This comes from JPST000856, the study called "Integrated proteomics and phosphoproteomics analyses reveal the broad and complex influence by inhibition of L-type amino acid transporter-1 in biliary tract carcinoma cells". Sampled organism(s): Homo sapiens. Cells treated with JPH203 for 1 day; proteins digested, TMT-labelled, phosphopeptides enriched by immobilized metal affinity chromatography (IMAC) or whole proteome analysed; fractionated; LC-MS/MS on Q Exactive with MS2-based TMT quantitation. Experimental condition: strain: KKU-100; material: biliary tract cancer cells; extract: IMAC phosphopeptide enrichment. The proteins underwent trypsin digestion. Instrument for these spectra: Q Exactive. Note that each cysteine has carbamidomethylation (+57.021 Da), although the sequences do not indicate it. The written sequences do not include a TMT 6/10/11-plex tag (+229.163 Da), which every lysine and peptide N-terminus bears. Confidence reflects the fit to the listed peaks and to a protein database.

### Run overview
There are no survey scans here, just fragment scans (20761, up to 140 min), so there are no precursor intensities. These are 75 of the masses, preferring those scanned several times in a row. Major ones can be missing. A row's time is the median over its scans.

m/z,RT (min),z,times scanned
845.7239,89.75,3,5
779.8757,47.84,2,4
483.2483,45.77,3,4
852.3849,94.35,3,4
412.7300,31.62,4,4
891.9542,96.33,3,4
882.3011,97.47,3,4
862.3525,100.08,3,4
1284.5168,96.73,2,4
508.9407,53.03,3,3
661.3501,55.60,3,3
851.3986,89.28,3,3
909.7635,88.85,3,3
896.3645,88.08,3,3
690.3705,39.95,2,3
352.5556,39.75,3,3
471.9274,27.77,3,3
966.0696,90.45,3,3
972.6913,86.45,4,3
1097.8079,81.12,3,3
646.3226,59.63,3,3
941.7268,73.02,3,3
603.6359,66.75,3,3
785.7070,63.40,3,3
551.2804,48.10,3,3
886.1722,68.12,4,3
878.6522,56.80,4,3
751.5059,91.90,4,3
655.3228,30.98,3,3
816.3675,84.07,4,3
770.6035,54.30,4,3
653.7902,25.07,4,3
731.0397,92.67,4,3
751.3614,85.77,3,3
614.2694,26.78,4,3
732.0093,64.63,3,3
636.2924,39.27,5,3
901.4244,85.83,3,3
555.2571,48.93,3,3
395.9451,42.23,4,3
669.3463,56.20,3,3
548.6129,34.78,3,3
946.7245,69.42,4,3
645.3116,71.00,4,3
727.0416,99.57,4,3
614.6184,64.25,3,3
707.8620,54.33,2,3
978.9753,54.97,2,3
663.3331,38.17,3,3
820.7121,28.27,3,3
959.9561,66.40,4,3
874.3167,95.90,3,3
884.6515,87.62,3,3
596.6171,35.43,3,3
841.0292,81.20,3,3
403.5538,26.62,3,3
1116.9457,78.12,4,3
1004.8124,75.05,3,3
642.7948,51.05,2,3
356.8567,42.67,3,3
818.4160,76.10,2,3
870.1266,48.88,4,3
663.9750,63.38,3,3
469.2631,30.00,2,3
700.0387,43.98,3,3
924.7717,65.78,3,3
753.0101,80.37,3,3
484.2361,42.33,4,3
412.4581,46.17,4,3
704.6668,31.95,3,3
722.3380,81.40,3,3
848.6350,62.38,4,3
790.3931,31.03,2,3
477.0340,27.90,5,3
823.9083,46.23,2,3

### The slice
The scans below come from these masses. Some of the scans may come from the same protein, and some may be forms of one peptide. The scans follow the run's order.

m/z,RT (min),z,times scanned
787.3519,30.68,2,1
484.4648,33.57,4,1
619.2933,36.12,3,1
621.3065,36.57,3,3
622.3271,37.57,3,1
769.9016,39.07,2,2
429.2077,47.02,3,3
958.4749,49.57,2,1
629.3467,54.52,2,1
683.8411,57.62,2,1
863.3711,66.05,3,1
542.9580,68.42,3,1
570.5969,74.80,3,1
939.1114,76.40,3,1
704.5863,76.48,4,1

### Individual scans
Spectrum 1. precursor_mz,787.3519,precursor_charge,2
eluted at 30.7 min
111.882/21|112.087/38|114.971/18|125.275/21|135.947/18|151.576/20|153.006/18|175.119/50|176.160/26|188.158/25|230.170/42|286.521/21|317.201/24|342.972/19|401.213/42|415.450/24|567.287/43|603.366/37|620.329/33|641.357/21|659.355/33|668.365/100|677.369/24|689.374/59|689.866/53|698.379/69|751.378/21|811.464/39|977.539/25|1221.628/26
Assignments:
mz,ion
175.119,y1
620.329,y6
677.369,y7
567.287,b2
659.355,y7-H2O
112.087,R-NH3 immonium
230.170,intact tag
Proposed peptide: T[+79.9663]RS[+79.9663]YGSTASVR, probability 15% / T[+79.9663]RSYGSTAS[+79.9663]VR, probability 10% / TRS[+79.9663]YGSTAS[+79.9663]VR, probability 10% / T[+79.9663]RSYGST[+79.9663]ASVR, probability 5%
These differ only in where the modification sits.

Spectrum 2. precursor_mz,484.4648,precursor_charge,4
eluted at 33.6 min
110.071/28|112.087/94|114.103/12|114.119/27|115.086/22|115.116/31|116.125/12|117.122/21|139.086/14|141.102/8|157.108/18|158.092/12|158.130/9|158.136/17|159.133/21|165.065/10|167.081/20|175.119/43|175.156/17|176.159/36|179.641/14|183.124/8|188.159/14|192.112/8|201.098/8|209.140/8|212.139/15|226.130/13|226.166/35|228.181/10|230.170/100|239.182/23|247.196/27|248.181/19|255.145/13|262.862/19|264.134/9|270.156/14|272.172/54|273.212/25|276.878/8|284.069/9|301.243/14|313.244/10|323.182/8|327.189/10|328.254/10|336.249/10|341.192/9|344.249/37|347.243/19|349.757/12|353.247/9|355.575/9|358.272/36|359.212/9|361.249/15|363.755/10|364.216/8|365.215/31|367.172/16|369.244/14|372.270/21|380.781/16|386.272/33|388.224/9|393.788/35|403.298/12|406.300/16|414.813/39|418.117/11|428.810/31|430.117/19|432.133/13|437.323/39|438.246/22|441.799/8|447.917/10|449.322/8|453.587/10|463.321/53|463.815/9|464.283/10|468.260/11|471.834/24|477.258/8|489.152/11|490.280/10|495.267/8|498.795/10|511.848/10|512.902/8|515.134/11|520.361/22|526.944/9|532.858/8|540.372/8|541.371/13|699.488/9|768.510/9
Assignments: -
Proposed peptide: unidentified

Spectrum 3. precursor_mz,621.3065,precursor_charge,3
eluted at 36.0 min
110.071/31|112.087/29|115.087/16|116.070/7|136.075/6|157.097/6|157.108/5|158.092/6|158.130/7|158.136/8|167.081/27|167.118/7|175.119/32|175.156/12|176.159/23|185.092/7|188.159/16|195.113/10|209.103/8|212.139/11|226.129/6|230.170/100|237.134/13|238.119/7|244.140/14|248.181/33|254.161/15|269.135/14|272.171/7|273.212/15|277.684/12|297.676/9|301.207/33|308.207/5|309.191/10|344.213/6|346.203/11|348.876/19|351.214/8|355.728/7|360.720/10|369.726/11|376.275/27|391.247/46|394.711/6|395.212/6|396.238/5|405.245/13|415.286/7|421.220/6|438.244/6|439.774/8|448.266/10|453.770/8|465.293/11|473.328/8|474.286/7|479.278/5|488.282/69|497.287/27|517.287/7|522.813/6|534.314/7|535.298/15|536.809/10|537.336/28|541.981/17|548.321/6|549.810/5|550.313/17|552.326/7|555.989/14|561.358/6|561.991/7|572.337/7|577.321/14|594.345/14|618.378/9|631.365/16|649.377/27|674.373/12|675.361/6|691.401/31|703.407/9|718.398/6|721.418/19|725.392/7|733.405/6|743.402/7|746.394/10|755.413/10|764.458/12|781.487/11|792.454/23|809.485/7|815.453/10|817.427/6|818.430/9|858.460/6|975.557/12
Assignments:
mz,ion
175.119,y1
301.207,b1
277.684,b3++
369.726,b5++
809.485,b6
405.245,b6++
453.770,b7++
157.108,y1-H2O
158.092,y1-NH3
244.140,y2-H3PO4
594.345,y5-H3PO4
297.676,y5-H3PO4++
691.401,y6-H3PO4
346.203,y6-H3PO4++
537.336,b3-NH3
721.418,b5-NH3
360.720,b5-H2O++
792.454,b6-NH3
396.238,b6-H2O++
975.557,b8-H3PO4
488.282,b8-H3PO4++
536.809,b9-H3PO4++
273.212,a1
781.487,a6
351.214,PRP internal
438.244,PRPS internal
448.266,PPPR internal
112.087,R-NH3 immonium
230.170,intact tag
Proposed peptide: APRPSAPS[+79.9663]PPPRS[+79.9663]R, probability 99%

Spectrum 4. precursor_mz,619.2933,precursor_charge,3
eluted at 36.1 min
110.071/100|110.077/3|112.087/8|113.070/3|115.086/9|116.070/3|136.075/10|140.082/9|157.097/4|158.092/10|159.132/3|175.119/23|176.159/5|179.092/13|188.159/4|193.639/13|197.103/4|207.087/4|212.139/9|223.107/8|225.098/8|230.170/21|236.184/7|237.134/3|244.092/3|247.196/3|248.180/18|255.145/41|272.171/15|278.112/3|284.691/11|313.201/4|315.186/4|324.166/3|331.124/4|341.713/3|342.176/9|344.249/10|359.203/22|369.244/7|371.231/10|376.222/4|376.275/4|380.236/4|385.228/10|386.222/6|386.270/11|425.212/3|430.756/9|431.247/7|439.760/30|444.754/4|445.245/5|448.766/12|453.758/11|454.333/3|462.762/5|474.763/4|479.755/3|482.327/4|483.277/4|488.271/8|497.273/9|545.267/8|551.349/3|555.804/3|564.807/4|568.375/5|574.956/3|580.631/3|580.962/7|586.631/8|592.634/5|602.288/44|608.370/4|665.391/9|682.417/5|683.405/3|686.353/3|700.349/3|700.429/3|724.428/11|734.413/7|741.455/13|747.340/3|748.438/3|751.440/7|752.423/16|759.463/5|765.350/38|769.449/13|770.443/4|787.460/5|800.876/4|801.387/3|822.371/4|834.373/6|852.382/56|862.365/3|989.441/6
Assignments:
mz,ion
175.119,y1
272.171,y2
359.203,y3
545.267,y5
602.288,y6
765.350,y7
852.382,y8
989.441,y9
386.270,b1
193.639,b1++
158.092,y1-NH3
255.145,y2-NH3
342.176,y3-NH3
747.340,y7-H2O
834.373,y8-H2O
482.327,b2-NH3
568.375,b3-H3PO4
284.691,b3-H3PO4++
313.201,b4-H3PO4++
682.417,b5-H3PO4
341.713,b5-H3PO4++
769.449,b6-H3PO4
385.228,b6-H3PO4++
425.212,b6-H2O++
453.758,b7-H3PO4++
497.273,b8-H3PO4++
700.349,b12-H3PO4++
586.631,prec-H3PO4+++
197.103,SH-CO internal
207.087,SH-H2O internal
225.098,SH internal
244.092,GGE internal
278.112,YGG internal
331.124,GGES internal
110.071,H immonium
112.087,R-NH3 immonium
136.075,Y immonium
230.170,intact tag
Proposed peptide: RLS[+79.9663]GGSHSYGGESPR, probability 95%

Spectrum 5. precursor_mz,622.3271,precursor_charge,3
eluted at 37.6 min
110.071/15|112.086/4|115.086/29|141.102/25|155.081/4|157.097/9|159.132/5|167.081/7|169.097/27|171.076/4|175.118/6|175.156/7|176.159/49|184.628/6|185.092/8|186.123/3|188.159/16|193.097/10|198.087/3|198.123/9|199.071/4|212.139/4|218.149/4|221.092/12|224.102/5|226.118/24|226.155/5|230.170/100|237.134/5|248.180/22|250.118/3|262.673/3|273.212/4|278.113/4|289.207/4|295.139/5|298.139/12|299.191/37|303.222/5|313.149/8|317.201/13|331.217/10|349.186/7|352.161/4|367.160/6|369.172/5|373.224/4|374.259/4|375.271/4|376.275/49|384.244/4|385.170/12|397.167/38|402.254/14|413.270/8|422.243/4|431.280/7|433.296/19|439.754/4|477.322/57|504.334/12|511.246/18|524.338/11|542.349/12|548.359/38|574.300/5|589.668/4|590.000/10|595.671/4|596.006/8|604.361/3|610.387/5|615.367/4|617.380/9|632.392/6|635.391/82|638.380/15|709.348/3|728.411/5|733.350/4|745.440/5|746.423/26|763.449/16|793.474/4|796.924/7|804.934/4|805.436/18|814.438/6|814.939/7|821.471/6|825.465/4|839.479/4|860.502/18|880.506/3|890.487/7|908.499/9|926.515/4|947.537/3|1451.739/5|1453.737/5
Assignments:
mz,ion
376.275,y1
433.296,y2
504.334,y3
632.392,y4
331.217,b1
402.254,b2
615.367,y4-NH3
384.244,b2-H2O
638.380,b4-NH3
439.754,b7-H3PO4++
303.222,a1
374.259,a2
589.668,prec-H3PO4+++
112.086,R-NH3 immonium
230.170,intact tag
Proposed peptide: TAPRPGS[+79.9663]QEQAGK, probability 90%

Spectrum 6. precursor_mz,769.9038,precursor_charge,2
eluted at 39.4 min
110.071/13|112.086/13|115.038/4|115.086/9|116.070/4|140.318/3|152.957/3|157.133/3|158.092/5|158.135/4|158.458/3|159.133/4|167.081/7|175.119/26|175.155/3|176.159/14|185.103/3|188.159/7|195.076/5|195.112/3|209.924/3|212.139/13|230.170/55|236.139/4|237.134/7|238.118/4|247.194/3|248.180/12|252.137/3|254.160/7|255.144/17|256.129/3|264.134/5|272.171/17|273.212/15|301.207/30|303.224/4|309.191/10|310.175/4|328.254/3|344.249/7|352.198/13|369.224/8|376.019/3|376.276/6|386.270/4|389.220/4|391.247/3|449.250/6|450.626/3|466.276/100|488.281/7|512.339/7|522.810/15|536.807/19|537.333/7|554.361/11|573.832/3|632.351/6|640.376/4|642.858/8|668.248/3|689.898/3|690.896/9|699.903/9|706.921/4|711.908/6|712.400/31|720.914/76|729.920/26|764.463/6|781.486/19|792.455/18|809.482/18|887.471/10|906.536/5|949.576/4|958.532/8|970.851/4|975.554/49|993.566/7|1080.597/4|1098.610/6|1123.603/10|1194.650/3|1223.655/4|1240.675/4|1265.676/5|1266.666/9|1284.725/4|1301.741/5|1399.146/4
Against scan 3, the neutral mass is about 323.10 Da lighter. Shared peaks include scan 3's b1, b6 and y1.
Assignments:
mz,ion
175.119,y1
272.171,y2
369.224,y3
466.276,y4
301.207,b1
554.361,b3
809.482,b6
906.536,b7
158.092,y1-NH3
254.160,y2-H2O
255.144,y2-NH3
352.198,y3-NH3
449.250,y4-NH3
632.351,y6-H3PO4
887.471,y9-H3PO4
537.333,b3-NH3
792.455,b6-NH3
975.554,b8-H3PO4
488.281,b8-H3PO4++
536.807,b9-H3PO4++
273.212,a1
781.486,a6
720.914,prec-H3PO4++
195.112,PP internal
238.118,PSA-H2O internal
256.129,PSA internal
112.086,R-NH3 immonium
230.170,intact tag
Proposed peptide: APRPSAPS[+79.9663]PPPR, probability 99%

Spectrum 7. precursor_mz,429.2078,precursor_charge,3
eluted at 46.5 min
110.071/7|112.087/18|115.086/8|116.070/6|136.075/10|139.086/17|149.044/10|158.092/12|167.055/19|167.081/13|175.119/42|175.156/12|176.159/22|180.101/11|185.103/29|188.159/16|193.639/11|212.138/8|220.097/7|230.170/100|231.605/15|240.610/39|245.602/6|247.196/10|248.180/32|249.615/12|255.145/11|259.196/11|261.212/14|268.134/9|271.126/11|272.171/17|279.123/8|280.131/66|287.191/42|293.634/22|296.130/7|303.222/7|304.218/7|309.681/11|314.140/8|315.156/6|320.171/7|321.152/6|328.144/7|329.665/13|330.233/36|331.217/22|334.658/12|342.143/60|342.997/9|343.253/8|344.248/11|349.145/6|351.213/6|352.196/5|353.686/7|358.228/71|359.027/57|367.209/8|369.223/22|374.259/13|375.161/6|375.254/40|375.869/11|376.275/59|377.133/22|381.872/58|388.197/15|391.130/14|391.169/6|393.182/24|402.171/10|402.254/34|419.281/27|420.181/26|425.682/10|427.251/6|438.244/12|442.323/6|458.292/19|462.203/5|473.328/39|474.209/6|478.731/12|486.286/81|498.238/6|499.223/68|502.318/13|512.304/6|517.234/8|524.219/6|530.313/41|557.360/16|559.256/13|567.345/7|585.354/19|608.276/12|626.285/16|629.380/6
Assignments:
mz,ion
175.119,y1
402.254,y3
331.217,b1
499.223,b6++
158.092,y1-NH3
303.222,a1
112.087,R-NH3 immonium
230.170,intact tag
Proposed peptide: TS[+79.9663]DRDLNR, probability 80% / T[+79.9663]SDRDLNR, probability 5%
These differ only in where the modification sits.

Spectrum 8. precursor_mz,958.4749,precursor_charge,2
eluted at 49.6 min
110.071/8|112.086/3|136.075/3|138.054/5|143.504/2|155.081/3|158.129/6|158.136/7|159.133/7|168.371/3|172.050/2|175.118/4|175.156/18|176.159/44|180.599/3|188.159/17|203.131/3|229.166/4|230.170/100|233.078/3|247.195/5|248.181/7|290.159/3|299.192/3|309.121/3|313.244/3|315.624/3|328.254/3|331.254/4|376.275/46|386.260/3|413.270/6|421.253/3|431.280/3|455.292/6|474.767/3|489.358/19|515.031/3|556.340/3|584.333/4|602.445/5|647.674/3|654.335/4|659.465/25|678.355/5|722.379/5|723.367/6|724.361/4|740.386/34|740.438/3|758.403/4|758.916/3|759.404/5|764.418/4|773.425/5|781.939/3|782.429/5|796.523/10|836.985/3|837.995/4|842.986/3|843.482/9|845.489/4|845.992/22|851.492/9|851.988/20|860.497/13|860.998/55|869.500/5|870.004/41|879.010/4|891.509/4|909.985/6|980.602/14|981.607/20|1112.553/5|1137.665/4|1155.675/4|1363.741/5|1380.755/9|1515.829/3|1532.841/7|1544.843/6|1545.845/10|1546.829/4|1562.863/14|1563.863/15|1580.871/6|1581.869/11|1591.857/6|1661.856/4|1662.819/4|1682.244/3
Assignments:
mz,ion
376.275,y1
489.358,y2
602.445,y3
659.465,y4
796.523,y5
980.602,y7
455.292,b2-H3PO4
584.333,b3-H3PO4
110.071,H immonium
112.086,R-NH3 immonium
230.170,intact tag
Proposed peptide: S[+79.9663]RESS[+79.9663]PSHGLLK, probability 70% / S[+79.9663]RES[+79.9663]SPSHGLLK, probability 20%
These differ only in where the modification sits.

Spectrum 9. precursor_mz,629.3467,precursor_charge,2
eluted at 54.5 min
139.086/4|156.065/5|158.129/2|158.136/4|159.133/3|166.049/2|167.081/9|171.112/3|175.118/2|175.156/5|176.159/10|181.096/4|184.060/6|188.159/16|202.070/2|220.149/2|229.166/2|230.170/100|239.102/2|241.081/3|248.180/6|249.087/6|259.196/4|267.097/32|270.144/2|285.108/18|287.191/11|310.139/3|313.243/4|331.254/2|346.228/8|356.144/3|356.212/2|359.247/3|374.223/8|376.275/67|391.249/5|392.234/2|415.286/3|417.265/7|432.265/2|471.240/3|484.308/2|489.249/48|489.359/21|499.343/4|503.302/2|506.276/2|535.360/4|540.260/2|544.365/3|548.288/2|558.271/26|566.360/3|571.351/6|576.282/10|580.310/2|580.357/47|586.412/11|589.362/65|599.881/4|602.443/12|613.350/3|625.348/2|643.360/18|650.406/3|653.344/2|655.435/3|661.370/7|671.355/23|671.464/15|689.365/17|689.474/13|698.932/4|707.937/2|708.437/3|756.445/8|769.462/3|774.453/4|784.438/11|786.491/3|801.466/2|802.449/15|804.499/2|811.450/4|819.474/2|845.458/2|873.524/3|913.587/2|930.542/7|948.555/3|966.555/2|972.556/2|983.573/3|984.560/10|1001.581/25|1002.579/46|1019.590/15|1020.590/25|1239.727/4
Assignments:
mz,ion
376.275,y1
489.359,y2
602.443,y3
287.191,b1
374.223,b2
489.249,b3
359.247,y1-NH3
671.464,y4-H3PO4
786.491,y5-H3PO4
873.524,y6-H3PO4
356.212,b2-H2O
471.240,b3-H2O
558.271,b4-H3PO4
671.355,b5-H3PO4
784.438,b6-H3PO4
259.196,a1
346.228,a2
580.357,prec-H3PO4++
230.170,intact tag
Proposed peptide: GSDS[+79.9663]LIK, probability 99%

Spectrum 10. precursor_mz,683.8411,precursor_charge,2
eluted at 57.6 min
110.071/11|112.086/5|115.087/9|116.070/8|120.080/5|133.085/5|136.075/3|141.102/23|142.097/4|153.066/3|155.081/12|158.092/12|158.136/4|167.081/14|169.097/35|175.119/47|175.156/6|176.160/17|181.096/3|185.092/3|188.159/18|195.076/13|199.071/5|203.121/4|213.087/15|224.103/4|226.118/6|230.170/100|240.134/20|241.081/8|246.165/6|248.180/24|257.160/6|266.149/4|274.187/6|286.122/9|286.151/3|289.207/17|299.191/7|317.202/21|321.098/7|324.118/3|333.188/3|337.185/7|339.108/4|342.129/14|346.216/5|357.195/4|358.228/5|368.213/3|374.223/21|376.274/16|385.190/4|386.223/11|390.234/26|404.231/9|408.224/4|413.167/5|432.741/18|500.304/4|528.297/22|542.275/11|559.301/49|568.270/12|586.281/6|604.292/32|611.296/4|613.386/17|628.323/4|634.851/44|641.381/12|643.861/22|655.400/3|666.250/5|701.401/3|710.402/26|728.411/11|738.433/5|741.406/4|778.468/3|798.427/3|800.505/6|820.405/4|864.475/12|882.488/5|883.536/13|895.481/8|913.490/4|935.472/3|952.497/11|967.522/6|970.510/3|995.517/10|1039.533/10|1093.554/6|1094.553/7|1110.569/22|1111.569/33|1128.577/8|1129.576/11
Assignments:
mz,ion
175.119,y1
274.187,y2
559.301,y5
317.202,b1
374.223,b2
528.297,b4
641.381,b5
158.092,y1-NH3
257.160,y2-NH3
542.275,y5-NH3
628.323,y6-H3PO4
741.406,y7-H3PO4
798.427,y8-H3PO4
895.481,y9-H3PO4
952.497,y10-H3PO4
710.402,b6-H3PO4
864.475,b8-H3PO4
995.517,b9-H3PO4
289.207,a1
500.304,a4
613.386,a5
634.851,prec-H3PO4++
286.122,PGM internal
385.190,PGMV internal
112.086,R-NH3 immonium
230.170,intact tag
Proposed peptide: SGPGLS[+79.9663]PGMVR, probability 99%

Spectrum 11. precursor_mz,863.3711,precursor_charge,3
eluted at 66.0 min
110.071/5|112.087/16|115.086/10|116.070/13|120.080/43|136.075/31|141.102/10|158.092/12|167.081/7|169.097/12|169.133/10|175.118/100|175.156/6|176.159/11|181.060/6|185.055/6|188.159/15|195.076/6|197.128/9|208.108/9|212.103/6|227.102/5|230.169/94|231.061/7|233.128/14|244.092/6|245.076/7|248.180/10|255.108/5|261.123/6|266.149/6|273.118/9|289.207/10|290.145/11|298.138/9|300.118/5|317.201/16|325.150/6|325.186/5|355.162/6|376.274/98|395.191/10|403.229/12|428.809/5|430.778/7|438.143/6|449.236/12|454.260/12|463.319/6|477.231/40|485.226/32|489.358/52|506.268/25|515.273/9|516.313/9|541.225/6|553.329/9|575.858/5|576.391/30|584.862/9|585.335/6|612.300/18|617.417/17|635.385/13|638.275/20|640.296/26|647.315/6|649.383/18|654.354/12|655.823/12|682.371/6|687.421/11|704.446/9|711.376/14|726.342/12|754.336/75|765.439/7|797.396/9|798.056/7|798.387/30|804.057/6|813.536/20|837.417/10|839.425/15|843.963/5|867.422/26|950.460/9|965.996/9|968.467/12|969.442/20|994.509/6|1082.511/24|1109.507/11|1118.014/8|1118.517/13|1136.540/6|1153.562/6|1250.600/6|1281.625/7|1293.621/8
Assignments:
mz,ion
175.118,y1
290.145,y2
403.229,y3
516.313,y4
317.201,b1
477.231,b2
640.296,b3
754.336,b4
867.422,b5
968.467,b6
1082.511,b7
158.092,y1-NH3
273.118,y2-NH3
585.335,y5-H3PO4
1109.507,y10-H3PO4
950.460,b6-H2O
289.207,a1
449.236,a2
612.300,a3
726.342,a4
839.425,a5
300.118,PSD internal
438.143,CYN internal
112.087,R-NH3 immonium
136.075,Y immonium
230.169,intact tag
Proposed peptide: SCYNLTNPSDSGRGS[+79.9663]S[+79.9663]LLDR, probability 35% / SCYNLTNPS[+79.9663]DSGRGSS[+79.9663]LLDR, probability 30% / SCYNLTNPSDS[+79.9663]GRGSS[+79.9663]LLDR, probability 15% / SCYNLTNPS[+79.9663]DSGRGS[+79.9663]SLLDR, probability 5%
These differ only in where the modification sits.

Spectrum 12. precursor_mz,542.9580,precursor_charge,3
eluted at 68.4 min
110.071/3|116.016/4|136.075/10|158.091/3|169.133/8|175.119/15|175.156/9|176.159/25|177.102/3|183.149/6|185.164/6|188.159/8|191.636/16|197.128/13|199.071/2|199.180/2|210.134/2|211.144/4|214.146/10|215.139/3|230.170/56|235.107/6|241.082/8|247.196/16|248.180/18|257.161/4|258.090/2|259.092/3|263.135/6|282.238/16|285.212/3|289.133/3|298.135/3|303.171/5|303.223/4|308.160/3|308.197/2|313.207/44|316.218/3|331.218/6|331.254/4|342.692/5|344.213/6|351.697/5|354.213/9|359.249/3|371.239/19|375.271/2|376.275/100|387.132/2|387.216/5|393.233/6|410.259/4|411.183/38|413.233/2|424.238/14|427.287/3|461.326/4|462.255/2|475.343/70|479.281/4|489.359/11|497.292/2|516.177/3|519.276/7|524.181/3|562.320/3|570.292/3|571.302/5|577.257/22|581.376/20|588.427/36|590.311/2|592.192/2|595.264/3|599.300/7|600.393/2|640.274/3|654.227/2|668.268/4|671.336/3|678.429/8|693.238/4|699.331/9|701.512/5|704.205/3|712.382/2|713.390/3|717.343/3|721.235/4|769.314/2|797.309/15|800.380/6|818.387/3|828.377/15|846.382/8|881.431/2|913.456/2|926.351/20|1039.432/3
Assignments:
mz,ion
376.275,y1
475.343,y2
588.427,y3
701.512,y4
411.183,b1
668.268,b3
797.309,b4
926.351,b5
1039.432,b6
359.249,y1-NH3
410.259,b2-H3PO4
570.292,b3-H3PO4
699.331,b4-H3PO4
828.377,b5-H3PO4
640.274,a3
769.314,a4
387.132,PCE internal
516.177,PCEE internal
230.170,intact tag
Proposed peptide: T[+79.9663]PCEEILVK, probability 99%

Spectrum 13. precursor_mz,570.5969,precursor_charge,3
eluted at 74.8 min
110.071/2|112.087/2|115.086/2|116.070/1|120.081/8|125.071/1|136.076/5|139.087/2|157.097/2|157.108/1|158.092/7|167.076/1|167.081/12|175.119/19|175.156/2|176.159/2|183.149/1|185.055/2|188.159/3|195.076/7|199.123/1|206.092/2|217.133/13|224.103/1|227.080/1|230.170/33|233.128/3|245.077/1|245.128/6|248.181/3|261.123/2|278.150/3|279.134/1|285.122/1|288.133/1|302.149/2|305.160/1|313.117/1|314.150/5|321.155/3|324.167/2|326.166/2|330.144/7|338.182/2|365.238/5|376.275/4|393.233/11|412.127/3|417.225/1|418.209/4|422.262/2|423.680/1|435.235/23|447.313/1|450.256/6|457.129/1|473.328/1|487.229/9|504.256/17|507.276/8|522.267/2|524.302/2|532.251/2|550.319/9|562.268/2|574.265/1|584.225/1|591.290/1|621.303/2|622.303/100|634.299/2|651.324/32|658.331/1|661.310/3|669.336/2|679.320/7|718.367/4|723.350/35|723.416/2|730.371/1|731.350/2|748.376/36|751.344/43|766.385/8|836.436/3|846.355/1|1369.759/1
Assignments:
mz,ion
175.119,y1
338.182,y2
435.235,y3
846.355,y6
423.680,y6++
393.233,b1
450.256,b2
507.276,b3
622.303,b4
751.344,b5
157.108,y1-H2O
158.092,y1-NH3
321.155,y2-NH3
417.225,y3-H2O
418.209,y3-NH3
504.256,y4-H3PO4
584.225,y4-H2O
651.324,y5-H3PO4
326.166,y5-H3PO4++
748.376,y6-H3PO4
365.238,a1
422.262,a2
723.350,a5
217.133,PF-CO internal
233.128,PY-CO internal
245.077,DE internal
245.128,PF internal
261.123,PY internal
412.127,PFS[+79.9663] internal
112.087,R-NH3 immonium
120.081,F immonium
136.076,Y immonium
230.170,intact tag
Proposed peptide: YGGDEIPFS[+79.9663]PYR, probability 99%

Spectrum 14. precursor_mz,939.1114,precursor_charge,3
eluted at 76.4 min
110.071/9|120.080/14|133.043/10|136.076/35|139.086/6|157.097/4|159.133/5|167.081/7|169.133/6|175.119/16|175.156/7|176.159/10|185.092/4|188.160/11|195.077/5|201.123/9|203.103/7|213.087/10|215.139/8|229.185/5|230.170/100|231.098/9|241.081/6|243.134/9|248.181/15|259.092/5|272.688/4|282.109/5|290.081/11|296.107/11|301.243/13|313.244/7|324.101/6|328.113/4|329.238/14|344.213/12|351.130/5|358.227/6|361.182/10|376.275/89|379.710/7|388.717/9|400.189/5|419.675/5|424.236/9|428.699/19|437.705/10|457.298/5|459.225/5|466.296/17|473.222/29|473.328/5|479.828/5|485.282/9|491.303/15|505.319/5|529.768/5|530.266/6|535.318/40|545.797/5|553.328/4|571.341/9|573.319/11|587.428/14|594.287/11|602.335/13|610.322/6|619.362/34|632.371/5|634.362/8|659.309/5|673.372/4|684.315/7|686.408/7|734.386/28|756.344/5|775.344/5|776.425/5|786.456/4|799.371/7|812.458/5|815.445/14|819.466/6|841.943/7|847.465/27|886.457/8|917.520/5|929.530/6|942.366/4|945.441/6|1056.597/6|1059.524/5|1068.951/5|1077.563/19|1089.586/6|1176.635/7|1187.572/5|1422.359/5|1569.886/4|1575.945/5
Assignments:
mz,ion
376.275,y1
491.303,y2
619.362,y3
734.386,y4
847.465,y5
424.236,y5++
1077.563,y7
1176.635,y8
329.238,b1
466.296,b2
437.705,b6++
945.441,b7
473.222,b7++
529.768,b8++
1187.572,b9
594.287,b9++
602.335,y3-NH3
535.318,b3-H3PO4
632.371,b4-H3PO4
799.371,b5-H2O
400.189,b5-H2O++
776.425,b6-H3PO4
388.717,b6-H3PO4++
428.699,b6-H2O++
1089.586,b9-H3PO4
301.243,a1
157.097,PS-CO internal
167.081,PS-H2O internal
185.092,PS internal
201.123,VT internal
203.103,TE-CO internal
213.087,TE-H2O internal
215.139,LE-CO internal
231.098,TE internal
241.081,EE-H2O internal
243.134,LE internal
259.092,EE internal
290.081,EC internal
296.107,CY-CO internal
324.101,CY internal
110.071,H immonium
133.043,C(cam) immonium
136.076,Y immonium
230.170,intact tag
530.266,b8++ 13C
Proposed peptide: VHS[+79.9663]PSGALEECYVTEIDQDK, probability 65% / VHSPS[+79.9663]GALEECYVTEIDQDK, probability 35%
These differ only in where the modification sits.

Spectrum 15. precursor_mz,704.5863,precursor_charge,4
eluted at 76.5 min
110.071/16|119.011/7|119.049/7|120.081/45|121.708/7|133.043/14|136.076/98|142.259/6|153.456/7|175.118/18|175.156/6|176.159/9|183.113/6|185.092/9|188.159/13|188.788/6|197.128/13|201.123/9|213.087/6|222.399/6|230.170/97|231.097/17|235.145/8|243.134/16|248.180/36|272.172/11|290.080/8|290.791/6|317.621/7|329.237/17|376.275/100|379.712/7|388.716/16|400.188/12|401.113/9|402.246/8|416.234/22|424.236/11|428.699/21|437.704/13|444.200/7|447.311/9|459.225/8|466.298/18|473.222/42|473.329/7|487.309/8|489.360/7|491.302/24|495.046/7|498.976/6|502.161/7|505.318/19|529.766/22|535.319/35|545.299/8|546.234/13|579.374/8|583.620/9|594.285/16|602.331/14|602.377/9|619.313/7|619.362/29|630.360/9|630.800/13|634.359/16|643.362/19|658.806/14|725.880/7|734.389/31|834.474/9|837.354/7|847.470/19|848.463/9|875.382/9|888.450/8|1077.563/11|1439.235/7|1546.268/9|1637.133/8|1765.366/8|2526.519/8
Assignments:
mz,ion
376.275,y1
491.302,y2
619.362,y3
734.389,y4
847.470,y5
424.236,y5++
1077.563,y7
329.237,b1
466.298,b2
437.704,b6++
473.222,b7++
529.766,b8++
594.285,b9++
658.806,b10++
602.331,y3-NH3
535.319,b3-H3PO4
400.188,b5-H2O++
388.716,b6-H3PO4++
428.699,b6-H2O++
545.299,b9-H3PO4++
183.113,VT-H2O internal
185.092,PS internal
201.123,VT internal
213.087,TE-H2O internal
231.097,TE internal
243.134,LE internal
290.080,EC internal
110.071,H immonium
133.043,C(cam) immonium
136.076,Y immonium
230.170,intact tag
Proposed peptide: VHS[+79.9663]PSGALEECYVTEIDQDK, probability 95% / VHSPS[+79.9663]GALEECYVTEIDQDK, probability 5%
These differ only in where the modification sits.

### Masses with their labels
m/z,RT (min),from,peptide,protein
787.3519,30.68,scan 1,T[+79.9663]RS[+79.9663]YGSTASVR (only a guess),"LYSMD2, if the peptide is right"
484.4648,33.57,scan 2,no label,-
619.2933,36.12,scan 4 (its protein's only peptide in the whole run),RLS[+79.9663]GGSHSYGGESPR,RAPGEF1 (rests on one peptide)
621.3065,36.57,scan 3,APRPSAPS[+79.9663]PPPRS[+79.9663]R,LYSMD2
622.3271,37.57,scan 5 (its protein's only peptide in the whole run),TAPRPGS[+79.9663]QEQAGK,ENDOV (rests on one peptide)
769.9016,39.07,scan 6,APRPSAPS[+79.9663]PPPR,LYSMD2
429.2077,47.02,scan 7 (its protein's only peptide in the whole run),TS[+79.9663]DRDLNR (site uncertain),CNGA3 (rests on one peptide)
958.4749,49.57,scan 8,S[+79.9663]RESS[+79.9663]PSHGLLK (site uncertain),VCPIP1
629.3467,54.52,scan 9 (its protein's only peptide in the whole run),GSDS[+79.9663]LIK,PHB2 (or a close relative) (rests on one peptide)
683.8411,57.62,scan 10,SGPGLS[+79.9663]PGMVR,FLNA
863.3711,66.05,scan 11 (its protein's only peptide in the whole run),SCYNLTNPSDSGRGS[+79.9663]S[+79.9663]LLDR (site uncertain),TTC7B (rests on one peptide)
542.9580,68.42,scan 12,T[+79.9663]PCEEILVK,FLNA
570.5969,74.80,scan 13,YGGDEIPFS[+79.9663]PYR,FLNA
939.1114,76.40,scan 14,VHS[+79.9663]PSGALEECYVTEIDQDK (site uncertain),FLNA
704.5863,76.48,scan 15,VHS[+79.9663]PSGALEECYVTEIDQDK (site uncertain),FLNA

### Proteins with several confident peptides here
- Scans 3 and 6: 2 peptides of LysM and putative peptidoglycan-binding domain-containing protein 2 (LYSMD2, Q8IV50). These scans cover residues 17-30 of its 215 residues. Scan 1 may belong here too.
- Scans 10, 12, 13, 14 and 15: 4 peptides of Filamin-A (FLNA, P21333). These scans cover residues 1454-1464, 1622-1633, 2368-2387 and 2599-2607 of its 2647 residues.